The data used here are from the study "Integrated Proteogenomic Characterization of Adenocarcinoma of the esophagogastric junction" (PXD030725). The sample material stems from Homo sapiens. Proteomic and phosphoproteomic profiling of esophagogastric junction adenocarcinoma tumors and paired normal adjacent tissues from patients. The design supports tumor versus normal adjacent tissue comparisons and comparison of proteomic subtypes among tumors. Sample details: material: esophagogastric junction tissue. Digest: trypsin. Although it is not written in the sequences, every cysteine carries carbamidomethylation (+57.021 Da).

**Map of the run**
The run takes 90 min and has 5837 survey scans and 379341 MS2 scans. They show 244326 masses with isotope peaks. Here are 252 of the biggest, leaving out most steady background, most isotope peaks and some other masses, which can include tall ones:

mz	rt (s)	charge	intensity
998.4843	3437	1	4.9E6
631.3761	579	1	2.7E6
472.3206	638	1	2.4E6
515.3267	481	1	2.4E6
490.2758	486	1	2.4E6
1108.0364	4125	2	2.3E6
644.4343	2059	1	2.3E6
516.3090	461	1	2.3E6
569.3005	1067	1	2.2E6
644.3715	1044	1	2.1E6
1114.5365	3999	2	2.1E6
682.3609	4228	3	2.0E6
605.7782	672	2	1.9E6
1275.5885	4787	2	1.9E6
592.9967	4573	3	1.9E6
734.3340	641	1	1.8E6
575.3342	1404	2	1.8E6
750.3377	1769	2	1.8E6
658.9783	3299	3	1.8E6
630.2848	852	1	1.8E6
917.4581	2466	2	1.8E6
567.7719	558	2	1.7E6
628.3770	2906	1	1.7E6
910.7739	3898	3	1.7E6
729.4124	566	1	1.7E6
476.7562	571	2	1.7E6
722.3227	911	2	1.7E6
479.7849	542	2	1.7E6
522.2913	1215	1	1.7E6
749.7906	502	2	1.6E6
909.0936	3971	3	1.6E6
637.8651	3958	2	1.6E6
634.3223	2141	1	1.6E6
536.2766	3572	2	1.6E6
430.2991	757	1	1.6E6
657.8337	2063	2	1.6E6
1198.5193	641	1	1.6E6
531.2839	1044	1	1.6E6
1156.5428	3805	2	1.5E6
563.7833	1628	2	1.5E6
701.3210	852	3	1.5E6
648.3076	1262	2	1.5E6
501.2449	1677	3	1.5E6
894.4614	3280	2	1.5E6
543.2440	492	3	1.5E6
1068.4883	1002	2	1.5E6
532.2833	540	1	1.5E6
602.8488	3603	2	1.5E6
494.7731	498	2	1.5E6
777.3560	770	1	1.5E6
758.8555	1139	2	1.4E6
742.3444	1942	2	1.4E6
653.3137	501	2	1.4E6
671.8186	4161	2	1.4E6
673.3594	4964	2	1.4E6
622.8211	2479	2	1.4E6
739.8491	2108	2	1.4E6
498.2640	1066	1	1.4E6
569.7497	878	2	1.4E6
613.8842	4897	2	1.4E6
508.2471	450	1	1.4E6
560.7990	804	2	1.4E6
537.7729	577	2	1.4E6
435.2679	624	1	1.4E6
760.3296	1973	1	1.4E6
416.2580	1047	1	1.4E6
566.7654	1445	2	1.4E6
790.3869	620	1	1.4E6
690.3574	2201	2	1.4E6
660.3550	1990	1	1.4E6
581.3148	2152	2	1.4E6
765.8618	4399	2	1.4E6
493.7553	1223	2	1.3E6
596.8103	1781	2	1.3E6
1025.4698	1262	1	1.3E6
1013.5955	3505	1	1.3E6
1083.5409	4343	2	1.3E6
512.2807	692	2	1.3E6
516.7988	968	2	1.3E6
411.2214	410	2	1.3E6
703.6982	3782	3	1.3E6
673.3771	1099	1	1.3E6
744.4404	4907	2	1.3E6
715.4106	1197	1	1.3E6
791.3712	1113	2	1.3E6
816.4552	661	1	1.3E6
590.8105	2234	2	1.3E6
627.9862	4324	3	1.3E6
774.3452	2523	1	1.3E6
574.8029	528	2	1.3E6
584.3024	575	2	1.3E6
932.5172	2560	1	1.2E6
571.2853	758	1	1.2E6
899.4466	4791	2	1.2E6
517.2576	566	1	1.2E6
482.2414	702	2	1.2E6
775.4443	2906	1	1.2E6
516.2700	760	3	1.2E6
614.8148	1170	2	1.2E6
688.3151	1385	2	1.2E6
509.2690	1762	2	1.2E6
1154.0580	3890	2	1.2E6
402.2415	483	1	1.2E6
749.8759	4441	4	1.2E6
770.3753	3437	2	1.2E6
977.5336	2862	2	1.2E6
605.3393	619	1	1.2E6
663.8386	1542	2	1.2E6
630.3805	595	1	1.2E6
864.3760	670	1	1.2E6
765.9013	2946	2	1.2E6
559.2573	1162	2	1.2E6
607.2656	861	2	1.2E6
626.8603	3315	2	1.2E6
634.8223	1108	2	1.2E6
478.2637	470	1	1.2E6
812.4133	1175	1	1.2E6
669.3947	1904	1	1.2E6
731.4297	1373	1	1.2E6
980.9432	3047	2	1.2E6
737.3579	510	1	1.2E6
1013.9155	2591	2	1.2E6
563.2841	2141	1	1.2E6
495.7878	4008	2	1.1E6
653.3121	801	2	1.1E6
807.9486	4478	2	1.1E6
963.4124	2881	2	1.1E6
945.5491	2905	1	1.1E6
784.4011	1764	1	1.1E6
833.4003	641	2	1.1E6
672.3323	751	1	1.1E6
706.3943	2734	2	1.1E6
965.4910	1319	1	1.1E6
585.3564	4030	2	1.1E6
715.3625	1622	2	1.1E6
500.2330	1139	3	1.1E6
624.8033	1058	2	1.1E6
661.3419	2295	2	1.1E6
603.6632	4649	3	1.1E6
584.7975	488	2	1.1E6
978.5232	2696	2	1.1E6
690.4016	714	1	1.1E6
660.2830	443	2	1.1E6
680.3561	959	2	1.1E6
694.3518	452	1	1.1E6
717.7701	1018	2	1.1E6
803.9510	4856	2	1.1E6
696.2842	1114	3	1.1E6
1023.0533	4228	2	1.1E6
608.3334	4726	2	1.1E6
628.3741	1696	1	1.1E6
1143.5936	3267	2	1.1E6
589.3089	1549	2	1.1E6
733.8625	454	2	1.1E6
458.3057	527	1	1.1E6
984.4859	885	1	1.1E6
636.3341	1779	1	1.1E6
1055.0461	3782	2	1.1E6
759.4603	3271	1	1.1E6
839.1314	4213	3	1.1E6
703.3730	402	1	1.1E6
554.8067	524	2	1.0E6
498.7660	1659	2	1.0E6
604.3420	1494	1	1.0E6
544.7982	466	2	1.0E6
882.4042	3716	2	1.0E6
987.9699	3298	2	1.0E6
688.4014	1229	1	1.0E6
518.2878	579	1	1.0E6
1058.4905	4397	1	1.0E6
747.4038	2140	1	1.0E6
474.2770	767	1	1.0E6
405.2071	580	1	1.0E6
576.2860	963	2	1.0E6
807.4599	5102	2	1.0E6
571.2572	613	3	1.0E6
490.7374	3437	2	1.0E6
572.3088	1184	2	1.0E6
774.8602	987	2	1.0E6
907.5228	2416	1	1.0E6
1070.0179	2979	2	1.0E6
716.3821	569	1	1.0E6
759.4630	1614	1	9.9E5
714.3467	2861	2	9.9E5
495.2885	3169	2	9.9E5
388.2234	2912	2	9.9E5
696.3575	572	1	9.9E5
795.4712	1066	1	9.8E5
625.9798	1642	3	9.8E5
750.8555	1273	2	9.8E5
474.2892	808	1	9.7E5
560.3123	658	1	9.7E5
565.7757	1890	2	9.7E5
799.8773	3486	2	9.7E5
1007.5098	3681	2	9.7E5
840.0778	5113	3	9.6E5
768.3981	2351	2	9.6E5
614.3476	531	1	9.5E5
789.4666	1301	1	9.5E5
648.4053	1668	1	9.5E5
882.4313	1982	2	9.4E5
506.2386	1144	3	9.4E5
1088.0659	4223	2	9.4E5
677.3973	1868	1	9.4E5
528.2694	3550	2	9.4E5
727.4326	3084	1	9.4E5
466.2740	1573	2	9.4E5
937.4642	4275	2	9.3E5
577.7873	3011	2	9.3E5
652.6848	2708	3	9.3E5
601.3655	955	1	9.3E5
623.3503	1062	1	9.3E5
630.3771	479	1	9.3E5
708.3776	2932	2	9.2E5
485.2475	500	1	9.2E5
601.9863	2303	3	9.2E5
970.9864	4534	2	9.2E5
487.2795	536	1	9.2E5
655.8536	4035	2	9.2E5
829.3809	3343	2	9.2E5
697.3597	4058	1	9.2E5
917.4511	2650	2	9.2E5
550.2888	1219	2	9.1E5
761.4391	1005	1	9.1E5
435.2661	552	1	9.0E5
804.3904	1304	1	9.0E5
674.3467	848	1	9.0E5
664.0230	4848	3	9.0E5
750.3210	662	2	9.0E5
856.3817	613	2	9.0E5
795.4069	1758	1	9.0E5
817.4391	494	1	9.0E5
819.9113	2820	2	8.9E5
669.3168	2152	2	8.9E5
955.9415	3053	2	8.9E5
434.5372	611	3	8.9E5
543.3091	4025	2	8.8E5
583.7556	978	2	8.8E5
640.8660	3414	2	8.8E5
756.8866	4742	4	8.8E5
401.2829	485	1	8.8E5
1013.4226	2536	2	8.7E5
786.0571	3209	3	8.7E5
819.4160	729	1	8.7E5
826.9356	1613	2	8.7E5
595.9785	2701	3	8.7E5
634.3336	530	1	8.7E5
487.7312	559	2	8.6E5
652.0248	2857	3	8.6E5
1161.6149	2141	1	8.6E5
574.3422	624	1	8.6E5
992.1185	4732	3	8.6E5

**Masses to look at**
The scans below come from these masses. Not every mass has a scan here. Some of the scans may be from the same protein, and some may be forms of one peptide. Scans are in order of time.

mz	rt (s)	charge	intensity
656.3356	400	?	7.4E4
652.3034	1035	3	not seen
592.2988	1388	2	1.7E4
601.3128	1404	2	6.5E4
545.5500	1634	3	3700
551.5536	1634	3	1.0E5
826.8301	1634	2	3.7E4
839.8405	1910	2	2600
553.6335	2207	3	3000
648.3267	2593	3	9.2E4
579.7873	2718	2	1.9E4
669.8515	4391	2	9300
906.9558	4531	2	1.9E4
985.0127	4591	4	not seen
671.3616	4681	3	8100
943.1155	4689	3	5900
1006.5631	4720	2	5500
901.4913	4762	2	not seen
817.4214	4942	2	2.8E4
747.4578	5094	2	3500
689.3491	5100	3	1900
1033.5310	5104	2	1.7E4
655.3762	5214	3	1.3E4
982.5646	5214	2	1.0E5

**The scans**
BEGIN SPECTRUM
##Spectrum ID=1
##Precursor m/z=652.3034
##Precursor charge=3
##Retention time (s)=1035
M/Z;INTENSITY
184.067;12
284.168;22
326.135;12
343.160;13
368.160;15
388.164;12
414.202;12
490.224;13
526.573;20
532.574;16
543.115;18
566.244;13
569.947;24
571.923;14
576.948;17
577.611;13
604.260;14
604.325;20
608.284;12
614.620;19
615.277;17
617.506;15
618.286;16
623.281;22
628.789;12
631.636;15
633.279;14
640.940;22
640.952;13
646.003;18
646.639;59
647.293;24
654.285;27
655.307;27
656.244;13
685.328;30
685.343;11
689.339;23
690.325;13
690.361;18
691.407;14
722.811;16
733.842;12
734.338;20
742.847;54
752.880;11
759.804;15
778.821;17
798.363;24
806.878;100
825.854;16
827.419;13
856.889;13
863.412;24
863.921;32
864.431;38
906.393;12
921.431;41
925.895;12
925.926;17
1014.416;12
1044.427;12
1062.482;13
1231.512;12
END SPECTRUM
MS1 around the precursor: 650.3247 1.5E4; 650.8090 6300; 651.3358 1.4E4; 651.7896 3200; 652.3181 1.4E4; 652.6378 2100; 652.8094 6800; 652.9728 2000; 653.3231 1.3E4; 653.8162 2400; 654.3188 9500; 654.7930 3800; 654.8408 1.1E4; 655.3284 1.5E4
Interpretation: NDIQDLHEYHSGYVHK (99%)
Source protein: Probable helicase senataxin (SETX, Q7Z333)
Ion assignments: y2 at 284.168, b3-NH3 at 326.135, b3 at 343.160, y10 2+ at 628.789, b10 2+ at 633.279, parent-NH3 3+ at 646.639, y11 2+ at 685.343, y6 at 690.361, y12-H2O 2+ at 733.842, y12-NH3 2+ at 734.338, y12 2+ at 742.847, y13-NH3 2+ at 798.363, y13 2+ at 806.878, y7 at 827.419, y14 2+ at 863.412

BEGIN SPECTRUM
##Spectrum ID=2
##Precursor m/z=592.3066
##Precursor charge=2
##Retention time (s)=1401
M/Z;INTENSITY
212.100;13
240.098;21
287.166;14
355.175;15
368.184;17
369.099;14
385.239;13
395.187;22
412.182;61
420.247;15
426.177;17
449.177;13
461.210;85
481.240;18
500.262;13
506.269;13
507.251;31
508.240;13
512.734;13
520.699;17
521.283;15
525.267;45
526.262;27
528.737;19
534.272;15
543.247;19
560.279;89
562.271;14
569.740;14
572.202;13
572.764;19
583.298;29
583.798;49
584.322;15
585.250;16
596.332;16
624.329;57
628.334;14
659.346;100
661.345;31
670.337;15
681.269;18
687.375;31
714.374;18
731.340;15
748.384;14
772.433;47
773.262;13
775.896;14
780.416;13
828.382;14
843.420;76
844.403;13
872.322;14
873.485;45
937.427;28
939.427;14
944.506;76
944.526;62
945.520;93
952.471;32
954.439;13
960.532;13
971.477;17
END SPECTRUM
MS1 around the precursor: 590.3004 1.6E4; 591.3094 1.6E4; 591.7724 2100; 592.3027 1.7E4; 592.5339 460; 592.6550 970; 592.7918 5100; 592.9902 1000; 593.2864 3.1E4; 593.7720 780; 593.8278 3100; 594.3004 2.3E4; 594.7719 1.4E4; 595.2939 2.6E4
Interpretation: QE(-h2o)ATLVVGGDGR (85%); or another sequence or form (15%)
Source protein: Phosphoglucomutase-1 (PGM1, P36871)
Ion assignments: a2 at 212.100, b2 at 240.098, b4 at 412.182, y5 at 461.210, b5-H2O at 507.251, b5-NH3 at 508.240, b5 at 525.267, y6-NH3 at 543.247, y6 at 560.279, parent-H2O 2+ at 583.298, parent-NH3 2+ at 583.798, b6 at 624.329, y7 at 659.346, y8 at 772.433, b8 at 780.416, y9 at 873.485, y10 at 944.506, b10 at 952.471

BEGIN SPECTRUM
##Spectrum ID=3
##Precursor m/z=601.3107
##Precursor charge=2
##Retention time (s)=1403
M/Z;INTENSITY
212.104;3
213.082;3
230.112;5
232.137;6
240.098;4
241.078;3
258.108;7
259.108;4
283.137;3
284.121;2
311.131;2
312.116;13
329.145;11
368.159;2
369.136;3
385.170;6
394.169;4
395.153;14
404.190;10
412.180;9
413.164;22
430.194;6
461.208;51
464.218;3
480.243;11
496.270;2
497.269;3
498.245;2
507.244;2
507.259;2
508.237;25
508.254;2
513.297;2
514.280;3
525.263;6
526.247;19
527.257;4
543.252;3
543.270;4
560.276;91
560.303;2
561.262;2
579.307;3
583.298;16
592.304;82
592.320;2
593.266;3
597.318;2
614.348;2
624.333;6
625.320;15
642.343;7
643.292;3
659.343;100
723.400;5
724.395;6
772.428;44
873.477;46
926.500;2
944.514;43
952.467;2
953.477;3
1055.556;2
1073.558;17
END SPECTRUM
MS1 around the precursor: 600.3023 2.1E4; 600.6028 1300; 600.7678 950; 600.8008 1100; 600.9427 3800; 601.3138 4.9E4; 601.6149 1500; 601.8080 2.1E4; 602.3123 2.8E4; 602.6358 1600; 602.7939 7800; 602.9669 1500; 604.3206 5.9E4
Compared with scan 2, the neutral mass is about 18.01 Da heavier. Shared peaks include scan 2's y5, y6, y7, y8, y9 and y10. Moved by the same mass: that scan's b2 to 258.108, b4 to 430.194, b5 to 543.270, b6 to 642.343.
Interpretation: QEATLVVGGDGR (99%)
Source protein: Phosphoglucomutase-1 (PGM1, P36871)
Ion assignments: a2 at 230.112, y2 at 232.137, b2-H2O at 240.098, b2-NH3 at 241.078, b2 at 258.108, b3-H2O at 311.131, b3-NH3 at 312.116, b3 at 329.145, y4 at 404.190, b4-H2O at 412.180, b4-NH3 at 413.164, b4 at 430.194, y5 at 461.208, b5-H2O at 525.263, b5-NH3 at 526.247, y6-NH3 at 543.252, b5 at 543.270, y6 at 560.276, parent-H2O 2+ at 592.304, a6 at 614.348, b6-H2O at 624.333, b6-NH3 at 625.320, b6 at 642.343, y7 at 659.343, b7-H2O at 723.400, b7-NH3 at 724.395, y8 at 772.428, y9 at 873.477, y10-H2O at 926.500, y10 at 944.514, b10-H2O at 952.467, y11-H2O at 1055.556, y11 at 1073.558

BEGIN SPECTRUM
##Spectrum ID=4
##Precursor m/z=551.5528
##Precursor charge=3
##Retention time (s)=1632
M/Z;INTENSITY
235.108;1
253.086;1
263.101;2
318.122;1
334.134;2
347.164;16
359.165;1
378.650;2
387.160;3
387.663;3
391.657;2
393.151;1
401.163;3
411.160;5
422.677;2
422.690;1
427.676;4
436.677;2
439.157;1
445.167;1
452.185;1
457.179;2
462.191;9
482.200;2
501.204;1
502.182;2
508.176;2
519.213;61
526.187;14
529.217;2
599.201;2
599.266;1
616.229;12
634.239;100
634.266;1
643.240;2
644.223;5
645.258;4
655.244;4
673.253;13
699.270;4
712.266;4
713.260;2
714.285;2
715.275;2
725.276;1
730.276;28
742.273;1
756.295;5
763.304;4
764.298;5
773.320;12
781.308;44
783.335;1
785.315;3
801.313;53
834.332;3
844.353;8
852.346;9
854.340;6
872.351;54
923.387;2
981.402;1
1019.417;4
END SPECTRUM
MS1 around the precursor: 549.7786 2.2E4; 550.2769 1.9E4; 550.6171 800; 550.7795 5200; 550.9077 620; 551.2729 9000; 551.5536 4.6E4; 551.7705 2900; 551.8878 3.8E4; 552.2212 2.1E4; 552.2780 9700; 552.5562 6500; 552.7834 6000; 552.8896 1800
Interpretation: SGEHDFGAAFDGDGDR (99%)
Source protein: Phosphoglucomutase-1 (PGM1, P36871)
Ion assignments: internal DF-CO at 235.108, internal DF at 263.101, y3 at 347.164, b4-H2O at 393.151, b8 2+ at 401.163, b4 at 411.160, b9-H2O 2+ at 427.676, b9 2+ at 436.677, internal GEHD at 439.157, y4-NH3 at 445.167, internal HDFG at 457.179, y4 at 462.191, y5-H2O at 501.204, y5-NH3 at 502.182, b5-H2O at 508.176, y5 at 519.213, b5 at 526.187, y6-H2O at 616.229, y6 at 634.239, a6 at 645.258, b6-H2O at 655.244, b6 at 673.253, b7-H2O at 712.266, b7 at 730.276, y7-H2O at 763.304, a8 at 773.320, y7 at 781.308, b8 at 801.313, y8-H2O at 834.332, a9 at 844.353, y8 at 852.346, b9-H2O at 854.340, b9 at 872.351, y9 at 923.387, b10 at 1019.417

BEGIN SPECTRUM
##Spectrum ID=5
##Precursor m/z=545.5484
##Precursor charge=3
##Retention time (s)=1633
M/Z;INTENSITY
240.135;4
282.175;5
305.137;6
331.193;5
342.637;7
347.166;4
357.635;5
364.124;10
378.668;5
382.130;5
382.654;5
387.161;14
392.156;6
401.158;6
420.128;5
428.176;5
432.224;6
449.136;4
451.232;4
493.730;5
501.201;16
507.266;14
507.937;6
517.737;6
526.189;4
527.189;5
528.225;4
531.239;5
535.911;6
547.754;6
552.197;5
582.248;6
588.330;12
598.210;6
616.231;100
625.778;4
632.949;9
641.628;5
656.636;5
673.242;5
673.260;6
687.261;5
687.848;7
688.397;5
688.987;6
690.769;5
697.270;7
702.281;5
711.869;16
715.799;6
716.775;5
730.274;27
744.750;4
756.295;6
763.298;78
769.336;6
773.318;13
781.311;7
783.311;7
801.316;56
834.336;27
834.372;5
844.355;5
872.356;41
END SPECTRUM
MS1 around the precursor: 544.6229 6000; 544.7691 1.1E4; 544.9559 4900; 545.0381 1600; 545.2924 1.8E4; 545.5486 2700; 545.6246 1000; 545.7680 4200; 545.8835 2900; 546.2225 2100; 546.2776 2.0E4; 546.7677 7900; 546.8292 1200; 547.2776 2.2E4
Relative to scan 4, this peptide measures about 18.01 Da lighter. Shared peaks include scan 4's b5, b6, b7, b8, b8 2+, b9 and y3. Moved by the same mass: that scan's y5 to 501.201, y6 to 616.231, y7 to 763.298, y8 to 834.336.
Interpretation: SGEHDFGAAFDGD(-h2o)GDR (75%); or SGEHDFGAAFDGDGD(-h2o)R (5%); or another sequence or form (20%)
The doubt is over which residue is modified.
Source protein: Phosphoglucomutase-1 (PGM1, P36871)
Ion assignments under the best match: y3 at 347.166, b8-H2O 2+ at 392.156, b8 2+ at 401.158, y5 at 501.201, b5 at 526.189, y6-H2O at 598.210, y6 at 616.231, b6 at 673.260, a7 at 702.281, b7 at 730.274, y7 at 763.298, a8 at 773.318, b8-H2O at 783.311, b8 at 801.316, y8 at 834.336, a9 at 844.355, b9 at 872.356

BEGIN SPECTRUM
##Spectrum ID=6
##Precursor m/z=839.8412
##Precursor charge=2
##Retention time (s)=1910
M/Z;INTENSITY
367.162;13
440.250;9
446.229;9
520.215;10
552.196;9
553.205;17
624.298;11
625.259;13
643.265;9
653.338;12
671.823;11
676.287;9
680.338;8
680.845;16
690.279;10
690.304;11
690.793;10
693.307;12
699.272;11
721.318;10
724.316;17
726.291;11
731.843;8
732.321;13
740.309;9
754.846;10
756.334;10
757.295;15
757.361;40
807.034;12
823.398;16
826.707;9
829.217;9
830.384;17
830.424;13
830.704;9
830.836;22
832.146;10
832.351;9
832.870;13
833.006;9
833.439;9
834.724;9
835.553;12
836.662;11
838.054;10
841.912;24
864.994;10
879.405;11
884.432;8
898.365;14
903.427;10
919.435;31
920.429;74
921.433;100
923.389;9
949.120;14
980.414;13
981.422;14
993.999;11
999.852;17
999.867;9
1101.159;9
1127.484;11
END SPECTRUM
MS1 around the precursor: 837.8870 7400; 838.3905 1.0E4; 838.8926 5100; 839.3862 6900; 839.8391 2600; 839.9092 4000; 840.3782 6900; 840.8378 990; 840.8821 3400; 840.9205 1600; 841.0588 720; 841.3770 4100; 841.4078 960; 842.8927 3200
Interpretation: no confident match

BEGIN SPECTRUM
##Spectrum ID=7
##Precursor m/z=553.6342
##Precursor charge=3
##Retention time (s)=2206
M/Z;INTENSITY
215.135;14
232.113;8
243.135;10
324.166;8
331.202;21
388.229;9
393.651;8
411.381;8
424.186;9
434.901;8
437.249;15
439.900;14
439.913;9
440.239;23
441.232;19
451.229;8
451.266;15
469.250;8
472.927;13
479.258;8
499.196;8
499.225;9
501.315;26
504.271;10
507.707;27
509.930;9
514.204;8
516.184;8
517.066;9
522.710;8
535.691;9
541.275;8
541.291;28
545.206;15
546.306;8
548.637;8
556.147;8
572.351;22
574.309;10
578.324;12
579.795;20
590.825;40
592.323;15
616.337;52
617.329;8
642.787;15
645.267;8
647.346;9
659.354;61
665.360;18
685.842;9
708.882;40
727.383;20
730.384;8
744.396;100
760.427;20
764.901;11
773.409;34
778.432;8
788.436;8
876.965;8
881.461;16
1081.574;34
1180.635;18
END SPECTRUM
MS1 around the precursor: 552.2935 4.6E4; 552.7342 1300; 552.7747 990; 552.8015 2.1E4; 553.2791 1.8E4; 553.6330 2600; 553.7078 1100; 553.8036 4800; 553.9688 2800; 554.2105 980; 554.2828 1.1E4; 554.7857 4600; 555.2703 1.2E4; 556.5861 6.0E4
Interpretation: LEVHVSLHQDLVNR (99%)
Source protein: Protein RRP5 homolog (PDCD11, Q14690)
Ion assignments: a2 at 215.135, b2 at 243.135, internal HVS at 324.166, y3 at 388.229, internal HVSL at 437.249, y7 2+ at 441.232, a4 at 451.266, y12 3+ at 472.927, b4 at 479.258, y4 at 501.315, y9 2+ at 541.291, b5 at 578.324, b10 2+ at 579.795, y10 2+ at 590.825, y5 at 616.337, b6-H2O at 647.346, y11 2+ at 659.354, b6 at 665.360, y12 2+ at 708.882, y6-NH3 at 727.383, y6 at 744.396, b7-H2O at 760.427, y13-NH3 2+ at 764.901, y13 2+ at 773.409, b7 at 778.432, y7 at 881.461, y9 at 1081.574, y10 at 1180.635

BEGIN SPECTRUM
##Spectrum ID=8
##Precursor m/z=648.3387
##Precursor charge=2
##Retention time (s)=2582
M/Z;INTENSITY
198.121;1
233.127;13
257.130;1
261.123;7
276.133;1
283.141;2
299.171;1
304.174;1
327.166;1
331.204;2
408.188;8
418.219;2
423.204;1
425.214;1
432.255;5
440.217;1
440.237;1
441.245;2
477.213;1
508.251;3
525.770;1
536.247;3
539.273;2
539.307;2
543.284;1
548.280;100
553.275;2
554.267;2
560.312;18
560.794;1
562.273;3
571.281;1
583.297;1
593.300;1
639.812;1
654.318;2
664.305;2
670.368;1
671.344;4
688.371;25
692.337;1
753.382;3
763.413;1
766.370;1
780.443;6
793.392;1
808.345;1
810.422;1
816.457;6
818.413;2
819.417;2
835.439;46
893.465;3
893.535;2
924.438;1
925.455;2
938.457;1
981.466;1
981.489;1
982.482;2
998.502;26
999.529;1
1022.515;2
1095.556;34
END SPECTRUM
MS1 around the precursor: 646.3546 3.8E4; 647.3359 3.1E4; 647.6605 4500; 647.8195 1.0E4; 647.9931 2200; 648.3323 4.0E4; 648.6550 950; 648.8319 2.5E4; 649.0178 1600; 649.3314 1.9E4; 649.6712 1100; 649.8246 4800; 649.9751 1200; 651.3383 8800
Interpretation: SIPYFQQTGVR (99%)
Source protein: Phosphoglucomutase-1 (PGM1, P36871)
Ion assignments: internal PY-CO at 233.127, internal PY at 261.123, internal FQ at 276.133, y3 at 331.204, internal PYF at 408.188, y7 2+ at 418.219, y4 at 432.255, internal PYFQ at 536.247, y9-H2O 2+ at 539.273, y5-NH3 at 543.284, y9 2+ at 548.280, y5 at 560.312, internal PYFQQ at 664.305, y6-NH3 at 671.344, y6 at 688.371, y7-NH3 at 818.413, y7 at 835.439, y8 at 998.502, y9 at 1095.556

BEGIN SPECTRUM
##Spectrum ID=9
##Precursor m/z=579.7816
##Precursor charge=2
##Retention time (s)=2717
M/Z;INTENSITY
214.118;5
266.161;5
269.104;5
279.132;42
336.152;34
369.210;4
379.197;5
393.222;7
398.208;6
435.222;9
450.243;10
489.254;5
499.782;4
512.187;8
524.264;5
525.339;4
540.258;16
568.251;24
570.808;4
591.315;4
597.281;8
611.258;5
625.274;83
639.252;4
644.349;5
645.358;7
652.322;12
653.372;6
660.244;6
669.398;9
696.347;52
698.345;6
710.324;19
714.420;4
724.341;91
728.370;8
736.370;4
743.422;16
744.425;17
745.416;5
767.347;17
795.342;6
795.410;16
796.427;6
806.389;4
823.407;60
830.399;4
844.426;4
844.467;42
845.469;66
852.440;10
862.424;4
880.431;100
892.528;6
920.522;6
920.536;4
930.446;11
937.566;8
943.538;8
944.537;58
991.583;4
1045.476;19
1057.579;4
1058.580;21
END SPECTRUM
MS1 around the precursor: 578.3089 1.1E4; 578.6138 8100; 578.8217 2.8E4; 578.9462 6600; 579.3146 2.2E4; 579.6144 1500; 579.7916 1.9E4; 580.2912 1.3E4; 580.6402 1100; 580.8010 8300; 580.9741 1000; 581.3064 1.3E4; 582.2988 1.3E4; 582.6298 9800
Interpretation: IDAMHGVVGPY (99%)
Source protein: Phosphoglucomutase-1 (PGM1, P36871)
Ion assignments: internal MH at 269.104, y2 at 279.132, y3 at 336.152, internal HGVV at 393.222, y4 at 435.222, b10 2+ at 489.254, a5 at 540.258, b5 at 568.251, y6 at 591.315, a6 at 597.281, b6 at 625.274, a7 at 696.347, b7 at 724.341, y7 at 728.370, a8 at 795.410, b8 at 823.407, a9 at 852.440, b9-H2O at 862.424, b9 at 880.431, y9 at 930.446, y10 at 1045.476

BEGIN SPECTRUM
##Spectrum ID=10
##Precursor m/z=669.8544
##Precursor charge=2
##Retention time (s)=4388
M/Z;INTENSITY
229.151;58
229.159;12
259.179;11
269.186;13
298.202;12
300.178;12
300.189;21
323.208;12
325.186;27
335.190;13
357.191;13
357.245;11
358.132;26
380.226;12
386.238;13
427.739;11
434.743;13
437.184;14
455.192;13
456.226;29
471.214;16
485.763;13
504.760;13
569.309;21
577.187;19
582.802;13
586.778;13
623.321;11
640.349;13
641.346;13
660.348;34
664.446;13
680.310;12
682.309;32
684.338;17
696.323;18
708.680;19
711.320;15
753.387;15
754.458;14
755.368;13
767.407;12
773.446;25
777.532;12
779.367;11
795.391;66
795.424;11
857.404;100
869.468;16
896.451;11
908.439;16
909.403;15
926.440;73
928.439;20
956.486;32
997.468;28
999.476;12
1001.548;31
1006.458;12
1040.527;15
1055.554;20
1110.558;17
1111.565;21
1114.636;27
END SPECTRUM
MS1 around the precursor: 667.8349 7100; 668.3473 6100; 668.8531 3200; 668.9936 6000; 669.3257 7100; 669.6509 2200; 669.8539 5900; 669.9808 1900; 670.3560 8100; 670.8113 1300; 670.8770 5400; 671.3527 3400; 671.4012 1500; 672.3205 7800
Interpretation: INQDPQVMLAPL (99%)
Source protein: Phosphoglucomutase-1 (PGM1, P36871)
Ion assignments: y2 at 229.151, y3 at 300.189, internal PQV at 325.186, internal NQD at 358.132, internal PQVM at 456.226, b4 at 471.214, internal PQVML at 569.309, b6 at 696.323, b7 at 795.391, b8-NH3 at 909.403, b8 at 926.440, b10 at 1110.558, y10 at 1111.565

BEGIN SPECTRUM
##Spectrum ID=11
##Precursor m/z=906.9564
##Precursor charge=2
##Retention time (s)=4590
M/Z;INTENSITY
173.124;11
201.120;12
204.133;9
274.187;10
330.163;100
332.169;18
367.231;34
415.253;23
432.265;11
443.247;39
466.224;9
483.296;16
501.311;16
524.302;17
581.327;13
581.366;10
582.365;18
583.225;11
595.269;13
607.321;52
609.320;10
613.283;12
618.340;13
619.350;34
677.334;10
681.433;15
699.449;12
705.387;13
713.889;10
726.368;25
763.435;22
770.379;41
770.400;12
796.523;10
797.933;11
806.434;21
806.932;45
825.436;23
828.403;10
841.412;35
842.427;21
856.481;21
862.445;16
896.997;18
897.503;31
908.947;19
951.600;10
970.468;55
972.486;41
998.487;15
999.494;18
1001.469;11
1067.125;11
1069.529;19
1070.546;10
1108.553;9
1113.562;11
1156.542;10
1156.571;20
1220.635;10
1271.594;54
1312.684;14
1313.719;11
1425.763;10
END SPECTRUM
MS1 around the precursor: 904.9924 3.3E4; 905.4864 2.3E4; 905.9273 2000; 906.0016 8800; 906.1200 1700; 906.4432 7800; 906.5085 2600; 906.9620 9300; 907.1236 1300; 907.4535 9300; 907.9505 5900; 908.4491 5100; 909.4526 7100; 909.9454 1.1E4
Interpretation: TVEIVDSVEAYATM(ox)LR (99%)
Source protein: Phosphoglucomutase-1 (PGM1, P36871)
Ion assignments: a2 at 173.124, b2 at 201.120, b3 at 330.163, a4 at 415.253, b4 at 443.247, b5-H2O at 524.302, y5 at 607.321, y12-NH3 2+ at 677.334, b7-H2O at 726.368, y6 at 770.379, b8-H2O at 825.436, y7 at 841.412, y8 at 970.468, b9 at 972.486, y9 at 1069.529, y10 at 1156.571, y11 at 1271.594

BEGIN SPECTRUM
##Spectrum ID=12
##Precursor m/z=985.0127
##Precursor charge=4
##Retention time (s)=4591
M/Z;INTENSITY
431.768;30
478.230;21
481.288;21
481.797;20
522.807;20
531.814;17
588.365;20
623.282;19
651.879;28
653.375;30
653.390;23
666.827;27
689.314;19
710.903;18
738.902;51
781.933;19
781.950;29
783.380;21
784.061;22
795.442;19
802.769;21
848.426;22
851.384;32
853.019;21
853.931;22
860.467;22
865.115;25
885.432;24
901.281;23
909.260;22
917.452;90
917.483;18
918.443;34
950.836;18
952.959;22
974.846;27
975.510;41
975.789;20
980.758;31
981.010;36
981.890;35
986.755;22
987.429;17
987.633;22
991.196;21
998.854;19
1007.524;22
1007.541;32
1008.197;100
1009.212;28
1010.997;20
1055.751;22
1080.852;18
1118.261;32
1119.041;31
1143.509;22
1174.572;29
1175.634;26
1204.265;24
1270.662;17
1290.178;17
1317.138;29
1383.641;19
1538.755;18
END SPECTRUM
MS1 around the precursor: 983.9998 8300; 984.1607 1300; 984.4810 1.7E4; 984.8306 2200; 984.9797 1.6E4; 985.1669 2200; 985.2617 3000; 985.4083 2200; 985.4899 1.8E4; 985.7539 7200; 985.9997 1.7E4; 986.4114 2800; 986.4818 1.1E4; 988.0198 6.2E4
Interpretation: SIKPTHVVVTLEDGIIGCIHASHILDDVPEGTSPTTK (90%)
Source protein: Protein RRP5 homolog (PDCD11, Q14690)
Ion assignments: b8 2+ at 431.768, b9 2+ at 481.288, b10-H2O 2+ at 522.807, b10 2+ at 531.814, b11 2+ at 588.365, b14 2+ at 738.902, y22 3+ at 783.380, b15 2+ at 795.442, y9 at 917.452, y18 2+ at 952.959, parent-NH3 4+ at 980.758, parent-NH3 4+ iso1 at 981.010, b28 3+ at 1007.541, y22 2+ at 1174.572, y25 2+ at 1317.138

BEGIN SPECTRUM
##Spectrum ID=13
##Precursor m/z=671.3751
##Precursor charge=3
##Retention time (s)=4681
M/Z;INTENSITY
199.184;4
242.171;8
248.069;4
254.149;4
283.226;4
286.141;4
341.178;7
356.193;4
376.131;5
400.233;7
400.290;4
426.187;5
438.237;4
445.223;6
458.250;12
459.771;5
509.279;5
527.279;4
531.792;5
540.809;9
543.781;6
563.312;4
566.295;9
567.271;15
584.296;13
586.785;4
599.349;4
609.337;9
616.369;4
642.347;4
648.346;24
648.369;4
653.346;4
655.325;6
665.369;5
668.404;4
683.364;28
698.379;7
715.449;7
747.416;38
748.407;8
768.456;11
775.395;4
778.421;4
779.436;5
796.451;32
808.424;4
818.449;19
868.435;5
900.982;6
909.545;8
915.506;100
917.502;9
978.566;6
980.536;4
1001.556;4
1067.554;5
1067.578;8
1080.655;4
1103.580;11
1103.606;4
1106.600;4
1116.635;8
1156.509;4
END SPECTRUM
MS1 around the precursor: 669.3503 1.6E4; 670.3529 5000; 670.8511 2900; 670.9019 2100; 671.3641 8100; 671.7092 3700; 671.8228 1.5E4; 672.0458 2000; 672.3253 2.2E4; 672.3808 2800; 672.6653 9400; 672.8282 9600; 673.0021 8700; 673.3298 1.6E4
Interpretation: LVIGQN(deam)GILSTPAVSCIIR (85%); or another sequence or form (15%)
Source protein: Phosphoglucomutase-1 (PGM1, P36871)
Ion assignments: internal SC at 248.069, y8 2+ at 458.250, y10-NH3 2+ at 543.781, y5 at 648.346, y12 2+ at 665.369, b7 at 683.364, y6 at 747.416, a8 at 768.456, b8-NH3 at 779.436, b8 at 796.451, y7 at 818.449, b9 at 909.545, y8 at 915.506, b10-H2O at 978.566, y10 at 1103.580

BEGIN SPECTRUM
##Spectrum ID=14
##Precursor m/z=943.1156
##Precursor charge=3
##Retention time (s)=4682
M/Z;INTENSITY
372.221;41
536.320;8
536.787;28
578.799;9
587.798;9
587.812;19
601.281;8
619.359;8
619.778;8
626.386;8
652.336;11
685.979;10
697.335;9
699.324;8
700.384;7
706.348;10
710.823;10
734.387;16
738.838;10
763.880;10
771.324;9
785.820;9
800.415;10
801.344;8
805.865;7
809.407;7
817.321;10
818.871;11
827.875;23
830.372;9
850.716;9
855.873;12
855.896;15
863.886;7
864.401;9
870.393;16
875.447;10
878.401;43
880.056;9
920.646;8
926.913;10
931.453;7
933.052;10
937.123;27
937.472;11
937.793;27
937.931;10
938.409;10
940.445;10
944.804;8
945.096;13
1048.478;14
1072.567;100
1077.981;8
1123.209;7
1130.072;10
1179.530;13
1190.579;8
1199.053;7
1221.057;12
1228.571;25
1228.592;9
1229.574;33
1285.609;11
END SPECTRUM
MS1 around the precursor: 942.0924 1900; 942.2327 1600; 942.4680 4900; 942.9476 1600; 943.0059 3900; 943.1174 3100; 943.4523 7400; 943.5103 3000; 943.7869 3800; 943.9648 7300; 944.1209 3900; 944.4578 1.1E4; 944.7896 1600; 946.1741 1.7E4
Interpretation: IGTVSIFHMSDSYSETPLEDFVPQK (60%); or another sequence or form (40%)
Source protein: Protein RRP5 homolog (PDCD11, Q14690), if the peptide is right
Ion assignments: y3 at 372.221, y9 2+ at 536.787, y10-NH3 2+ at 578.799, b15-H2O 2+ at 818.871, b15 2+ at 827.875, b16 2+ at 878.401, parent-H2O 3+ at 937.123, y9 at 1072.567, b22 2+ at 1228.571

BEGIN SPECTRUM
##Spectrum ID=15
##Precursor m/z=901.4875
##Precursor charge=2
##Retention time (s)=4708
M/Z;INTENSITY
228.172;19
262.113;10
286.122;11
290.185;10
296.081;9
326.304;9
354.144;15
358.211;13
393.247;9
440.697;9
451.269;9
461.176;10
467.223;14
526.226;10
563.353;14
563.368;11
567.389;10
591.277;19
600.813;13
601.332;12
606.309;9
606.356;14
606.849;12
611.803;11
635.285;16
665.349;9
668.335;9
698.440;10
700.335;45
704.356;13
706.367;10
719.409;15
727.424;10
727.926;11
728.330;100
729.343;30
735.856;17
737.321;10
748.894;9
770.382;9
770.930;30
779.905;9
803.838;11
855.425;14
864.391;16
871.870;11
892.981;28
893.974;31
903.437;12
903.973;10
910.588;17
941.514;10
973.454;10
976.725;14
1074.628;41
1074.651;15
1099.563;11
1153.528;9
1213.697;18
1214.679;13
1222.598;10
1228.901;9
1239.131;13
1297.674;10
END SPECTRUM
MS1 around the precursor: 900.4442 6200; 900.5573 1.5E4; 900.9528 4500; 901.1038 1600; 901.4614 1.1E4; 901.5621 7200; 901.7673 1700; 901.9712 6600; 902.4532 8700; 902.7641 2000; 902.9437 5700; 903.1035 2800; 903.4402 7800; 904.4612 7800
Interpretation: NFSEIHPGMLLIGFVK (90%)
Source protein: Protein RRP5 homolog (PDCD11, Q14690)
Ion assignments: y2-H2O at 228.172, internal PGM at 286.122, y3 at 393.247, b4-NH3 at 461.176, internal SEIH at 467.223, y5 at 563.353, b5 at 591.277, y11 2+ at 606.356, b11-NH3 2+ at 611.803, b12-NH3 2+ at 668.335, a6 at 700.335, y13 2+ at 727.424, y13 2+ iso1 at 727.926, b6 at 728.330, b14-NH3 2+ at 770.382, y14 2+ at 770.930, b8-H2O at 864.391, parent-NH3 2+ at 892.981, y10 at 1074.628, b11-NH3 at 1222.598

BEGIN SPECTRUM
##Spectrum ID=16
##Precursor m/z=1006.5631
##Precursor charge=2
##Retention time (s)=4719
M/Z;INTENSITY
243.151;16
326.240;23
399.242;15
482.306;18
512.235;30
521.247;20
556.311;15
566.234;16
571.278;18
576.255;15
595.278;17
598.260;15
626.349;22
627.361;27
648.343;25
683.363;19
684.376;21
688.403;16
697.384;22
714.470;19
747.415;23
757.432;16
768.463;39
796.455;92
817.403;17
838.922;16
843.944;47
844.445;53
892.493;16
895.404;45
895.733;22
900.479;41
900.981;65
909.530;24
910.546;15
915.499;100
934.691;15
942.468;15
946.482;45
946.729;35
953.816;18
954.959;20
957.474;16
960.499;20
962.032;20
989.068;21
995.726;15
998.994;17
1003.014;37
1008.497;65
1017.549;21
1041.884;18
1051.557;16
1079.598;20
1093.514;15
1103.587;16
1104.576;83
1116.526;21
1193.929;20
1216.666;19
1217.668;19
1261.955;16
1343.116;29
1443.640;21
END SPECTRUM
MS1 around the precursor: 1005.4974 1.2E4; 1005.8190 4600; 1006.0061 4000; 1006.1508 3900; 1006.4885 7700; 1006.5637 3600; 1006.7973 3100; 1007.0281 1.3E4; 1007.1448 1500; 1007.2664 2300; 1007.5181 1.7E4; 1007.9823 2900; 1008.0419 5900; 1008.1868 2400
The same neutral mass as scan 13, in a different charge state. Recurring here: that scan's b7, b8, b9, y5, y6, y8 and y10.
Interpretation: LVIGQN(deam)GILSTPAVSCIIR (95%)
Source protein: Phosphoglucomutase-1 (PGM1, P36871)
Ion assignments: b3 at 326.240, b6 at 626.349, y5 at 648.343, b7 at 683.363, y6 at 747.415, b8 at 796.455, y16 2+ at 843.944, y16 2+ iso1 at 844.445, b9-NH3 at 892.493, y17 2+ at 900.479, y17 2+ iso1 at 900.981, b9 at 909.530, y8 at 915.499, b11-H2O at 1079.598, y10 at 1103.587, y11 at 1216.666, y11 iso1 at 1217.668

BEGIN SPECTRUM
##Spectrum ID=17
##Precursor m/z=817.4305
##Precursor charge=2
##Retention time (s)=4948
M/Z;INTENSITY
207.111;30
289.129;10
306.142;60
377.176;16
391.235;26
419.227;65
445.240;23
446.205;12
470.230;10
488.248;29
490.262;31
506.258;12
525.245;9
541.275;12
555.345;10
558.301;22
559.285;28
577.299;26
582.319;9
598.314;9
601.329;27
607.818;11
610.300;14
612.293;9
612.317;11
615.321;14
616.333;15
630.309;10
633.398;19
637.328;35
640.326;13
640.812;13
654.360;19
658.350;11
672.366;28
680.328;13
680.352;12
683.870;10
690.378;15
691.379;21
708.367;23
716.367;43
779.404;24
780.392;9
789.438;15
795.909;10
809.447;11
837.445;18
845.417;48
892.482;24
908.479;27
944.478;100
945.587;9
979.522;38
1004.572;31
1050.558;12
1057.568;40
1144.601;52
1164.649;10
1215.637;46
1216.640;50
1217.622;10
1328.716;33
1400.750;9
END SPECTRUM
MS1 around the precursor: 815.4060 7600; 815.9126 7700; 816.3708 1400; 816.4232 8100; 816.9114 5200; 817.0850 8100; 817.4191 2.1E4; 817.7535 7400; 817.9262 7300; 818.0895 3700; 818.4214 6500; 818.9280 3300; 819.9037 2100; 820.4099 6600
Interpretation: SFAIASLVETGHLAAF (99%)
Source protein: Protein RRP5 homolog (PDCD11, Q14690)
Ion assignments: a2 at 207.111, b3 at 306.142, a4 at 391.235, b4 at 419.227, b5 at 490.262, y5 at 558.301, b6-H2O at 559.285, b6 at 577.299, b12-H2O 2+ at 598.314, y6 at 615.321, b7-H2O at 672.366, b7 at 690.378, y14-H2O 2+ at 691.379, y7 at 716.367, b8 at 789.438, y8 at 845.417, y9 at 944.478, y10 at 1057.568, y11 at 1144.601, y12 at 1215.637, y12 iso1 at 1216.640, y13 at 1328.716

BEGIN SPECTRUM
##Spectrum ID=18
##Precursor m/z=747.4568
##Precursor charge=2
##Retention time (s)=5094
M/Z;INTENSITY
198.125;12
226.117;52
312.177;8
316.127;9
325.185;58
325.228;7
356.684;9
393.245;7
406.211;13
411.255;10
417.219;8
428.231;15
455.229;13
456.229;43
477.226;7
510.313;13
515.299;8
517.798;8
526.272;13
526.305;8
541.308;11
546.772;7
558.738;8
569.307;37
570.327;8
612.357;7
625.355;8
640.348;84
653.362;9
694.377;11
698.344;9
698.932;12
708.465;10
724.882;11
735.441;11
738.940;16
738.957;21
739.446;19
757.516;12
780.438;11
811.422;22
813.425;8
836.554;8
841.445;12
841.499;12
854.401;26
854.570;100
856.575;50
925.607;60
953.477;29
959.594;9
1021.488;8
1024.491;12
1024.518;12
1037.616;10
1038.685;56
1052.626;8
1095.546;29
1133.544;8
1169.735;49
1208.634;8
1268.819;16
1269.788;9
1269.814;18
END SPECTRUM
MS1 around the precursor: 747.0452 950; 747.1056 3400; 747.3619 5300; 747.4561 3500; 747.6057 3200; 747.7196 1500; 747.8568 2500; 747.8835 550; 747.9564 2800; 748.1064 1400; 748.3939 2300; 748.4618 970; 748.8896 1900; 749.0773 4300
Interpretation: PQVMLAPLISIALK (99%)
Source protein: Phosphoglucomutase-1 (PGM1, P36871)
Ion assignments: a2 at 198.125, b2 at 226.117, b3 at 325.185, a4 at 428.231, b4 at 456.229, b5 at 569.307, a6 at 612.357, b6 at 640.348, y13 2+ at 698.932, parent-NH3 2+ at 738.940, parent-NH3 2+ iso1 at 739.446, y7 at 757.516, y8-H2O at 836.554, y8 at 854.570, y9 at 925.607, y10 at 1038.685, y11 at 1169.735, y12 at 1268.819, y12 iso1 at 1269.814

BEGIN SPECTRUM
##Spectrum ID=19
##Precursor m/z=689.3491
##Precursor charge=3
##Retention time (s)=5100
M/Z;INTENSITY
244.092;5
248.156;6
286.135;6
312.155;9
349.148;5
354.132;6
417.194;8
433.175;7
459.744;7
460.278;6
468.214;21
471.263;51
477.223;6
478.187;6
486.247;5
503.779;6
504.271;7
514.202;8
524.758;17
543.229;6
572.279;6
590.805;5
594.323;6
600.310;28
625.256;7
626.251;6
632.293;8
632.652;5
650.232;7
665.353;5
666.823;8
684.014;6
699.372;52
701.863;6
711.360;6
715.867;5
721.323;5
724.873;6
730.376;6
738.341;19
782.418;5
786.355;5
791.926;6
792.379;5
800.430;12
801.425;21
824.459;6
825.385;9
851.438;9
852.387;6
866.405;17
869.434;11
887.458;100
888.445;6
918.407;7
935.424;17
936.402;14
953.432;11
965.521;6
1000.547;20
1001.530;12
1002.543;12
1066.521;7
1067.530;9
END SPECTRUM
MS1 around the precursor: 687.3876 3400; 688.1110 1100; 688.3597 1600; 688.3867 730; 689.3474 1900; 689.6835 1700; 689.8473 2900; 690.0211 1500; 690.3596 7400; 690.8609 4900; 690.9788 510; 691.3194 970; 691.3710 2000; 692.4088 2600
Interpretation: YAENFIQSIISTVEPAQR (99%)
Source protein: Phosphoglucomutase-1 (PGM1, P36871)
Ion assignments: internal EN at 244.092, internal STVE at 417.194, y4 at 471.263, b4 at 478.187, y5 at 600.310, b5 at 625.256, y6 at 699.372, b6-NH3 at 721.323, b6 at 738.341, y7-H2O at 782.418, y7 at 800.430, b7 at 866.405, y8-H2O at 869.434, y8 at 887.458, b8-H2O at 935.424, b8-NH3 at 936.402, b8 at 953.432, y9 at 1000.547, b9 at 1066.521, b9 iso1 at 1067.530

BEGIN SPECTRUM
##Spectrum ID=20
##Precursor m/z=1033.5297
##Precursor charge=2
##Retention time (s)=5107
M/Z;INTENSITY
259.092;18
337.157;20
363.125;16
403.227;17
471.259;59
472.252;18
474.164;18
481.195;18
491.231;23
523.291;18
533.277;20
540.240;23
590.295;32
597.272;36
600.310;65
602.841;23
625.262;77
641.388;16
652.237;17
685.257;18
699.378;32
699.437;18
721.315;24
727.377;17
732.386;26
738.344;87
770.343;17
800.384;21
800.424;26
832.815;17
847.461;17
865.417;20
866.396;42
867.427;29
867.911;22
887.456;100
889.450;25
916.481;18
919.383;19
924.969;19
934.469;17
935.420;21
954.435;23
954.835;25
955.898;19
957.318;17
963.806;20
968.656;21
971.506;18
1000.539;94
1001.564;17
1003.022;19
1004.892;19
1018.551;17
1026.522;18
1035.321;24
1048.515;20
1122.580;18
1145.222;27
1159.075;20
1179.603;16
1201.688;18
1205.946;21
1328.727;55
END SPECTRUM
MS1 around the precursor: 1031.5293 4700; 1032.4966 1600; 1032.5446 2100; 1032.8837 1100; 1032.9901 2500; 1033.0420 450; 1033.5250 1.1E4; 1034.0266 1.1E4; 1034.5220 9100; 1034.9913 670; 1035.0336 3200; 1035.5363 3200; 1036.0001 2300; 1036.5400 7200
The same neutral mass as scan 19, in a different charge state and at about the same time. Recurring here: scan 19's b5, b6, b7, y5, y6, y7, y8 and y9.
Interpretation: YAENFIQSIISTVEPAQR (99%)
Source protein: Phosphoglucomutase-1 (PGM1, P36871)
Ion assignments: y5 at 600.310, b5 at 625.262, y6 at 699.378, b6-NH3 at 721.315, b6 at 738.344, y7 at 800.424, b7 at 866.396, y8 at 887.456, y16 2+ at 916.481, b8-H2O at 935.420, y9 at 1000.539, b9-H2O at 1048.515, b10 at 1179.603, y12 at 1328.727

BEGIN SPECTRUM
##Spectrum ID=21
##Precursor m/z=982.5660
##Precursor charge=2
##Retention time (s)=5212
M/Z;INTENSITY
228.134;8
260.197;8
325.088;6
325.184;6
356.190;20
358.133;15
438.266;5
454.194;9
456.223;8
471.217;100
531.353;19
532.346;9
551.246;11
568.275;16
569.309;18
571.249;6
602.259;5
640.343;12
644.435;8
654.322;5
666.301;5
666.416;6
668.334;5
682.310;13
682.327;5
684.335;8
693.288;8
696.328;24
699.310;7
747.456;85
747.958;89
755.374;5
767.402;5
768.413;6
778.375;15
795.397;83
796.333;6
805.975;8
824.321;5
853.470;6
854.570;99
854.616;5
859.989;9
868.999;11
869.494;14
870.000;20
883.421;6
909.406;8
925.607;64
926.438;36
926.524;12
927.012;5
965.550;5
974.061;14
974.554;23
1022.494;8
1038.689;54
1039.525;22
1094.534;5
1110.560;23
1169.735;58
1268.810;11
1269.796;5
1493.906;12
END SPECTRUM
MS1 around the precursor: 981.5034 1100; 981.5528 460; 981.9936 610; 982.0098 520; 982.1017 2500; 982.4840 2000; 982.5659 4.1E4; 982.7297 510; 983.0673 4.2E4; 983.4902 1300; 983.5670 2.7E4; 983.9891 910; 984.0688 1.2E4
Compared with scan 18, the neutral mass is about 470.22 Da heavier. Shared peaks include that scan's y8, y9, y10, y11 and y12. Moved by the same mass: scan 18's b2 to 696.328 (b6 here), b3 to 795.397 (b7 here), b4 to 926.438 (b8 here), b5 to 1039.525 (b9 here), b6 to 1110.560 (b10 here).
Interpretation: INQDPQVMLAPLISIALK (99%)
Source protein: Phosphoglucomutase-1 (PGM1, P36871)
Ion assignments: b2 at 228.134, y2 at 260.197, b3 at 356.190, internal NQD at 358.133, b4-NH3 at 454.194, b4 at 471.217, y5 at 531.353, b5-NH3 at 551.246, b5 at 568.275, internal PQVML at 569.309, internal PQVMLA at 640.343, y6 at 644.435, a6 at 668.334, b6 at 696.328, y14 2+ at 747.456, y14 2+ iso1 at 747.958, a7 at 767.402, b7-NH3 at 778.375, b7 at 795.397, y8 at 854.570, y16-H2O 2+ at 859.989, y16 2+ at 868.999, y16 2+ iso1 at 869.494, y16 2+ iso2 at 870.000, b8-NH3 at 909.406, y9 at 925.607, b8 at 926.438, parent-NH3 2+ at 974.061, b9-NH3 at 1022.494, y10 at 1038.689, b9 at 1039.525, b10 at 1110.560, y11 at 1169.735, y12 at 1268.810, y14 at 1493.906

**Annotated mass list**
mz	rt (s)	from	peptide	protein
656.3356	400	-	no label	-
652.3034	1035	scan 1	NDIQDLHEYHSGYVHK	SETX
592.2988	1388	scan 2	QE(-h2o)ATLVVGGDGR	PGM1
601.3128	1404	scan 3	QEATLVVGGDGR	PGM1
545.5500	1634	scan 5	SGEHDFGAAFDGD(-h2o)GDR (site uncertain)	PGM1
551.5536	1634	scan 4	SGEHDFGAAFDGDGDR	PGM1
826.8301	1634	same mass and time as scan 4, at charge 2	SGEHDFGAAFDGDGDR	PGM1
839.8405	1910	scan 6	no label	-
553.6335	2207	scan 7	LEVHVSLHQDLVNR	PDCD11
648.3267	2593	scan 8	SIPYFQQTGVR	PGM1
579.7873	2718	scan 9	IDAMHGVVGPY	PGM1
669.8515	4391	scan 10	INQDPQVMLAPL	PGM1
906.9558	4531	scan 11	TVEIVDSVEAYATM(ox)LR	PGM1
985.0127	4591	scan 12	SIKPTHVVVTLEDGIIGCIHASHILDDVPEGTSPTTK	PDCD11
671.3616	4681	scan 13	LVIGQN(deam)GILSTPAVSCIIR	PGM1
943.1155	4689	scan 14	IGTVSIFHMSDSYSETPLEDFVPQK (uncertain)	PDCD11, if the peptide is right
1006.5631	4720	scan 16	LVIGQN(deam)GILSTPAVSCIIR	PGM1
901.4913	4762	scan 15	NFSEIHPGMLLIGFVK	PDCD11
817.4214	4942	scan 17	SFAIASLVETGHLAAF	PDCD11
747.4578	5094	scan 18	PQVMLAPLISIALK	PGM1
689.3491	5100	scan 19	YAENFIQSIISTVEPAQR	PGM1
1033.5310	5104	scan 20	YAENFIQSIISTVEPAQR	PGM1
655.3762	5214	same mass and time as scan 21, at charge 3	INQDPQVMLAPLISIALK	PGM1
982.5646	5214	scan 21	INQDPQVMLAPLISIALK	PGM1

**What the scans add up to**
- Scans 2, 3, 4, 5, 8, 9, 10, 11, 13, 16, 18, 19, 20 and 21: 10 peptides of Phosphoglucomutase-1 (PGM1, P36871). These scans cover residues 35-64, 86-104, 185-200, 222-232, 278-293, 319-329 and 528-545 of its 562 residues.
- Scans 7, 12, 15 and 17: 4 peptides of Protein RRP5 homolog (PDCD11, Q14690). These scans cover residues 722-737, 904-917, 938-953 and 1045-1081 of its 1871 residues. Scan 14 may belong here too.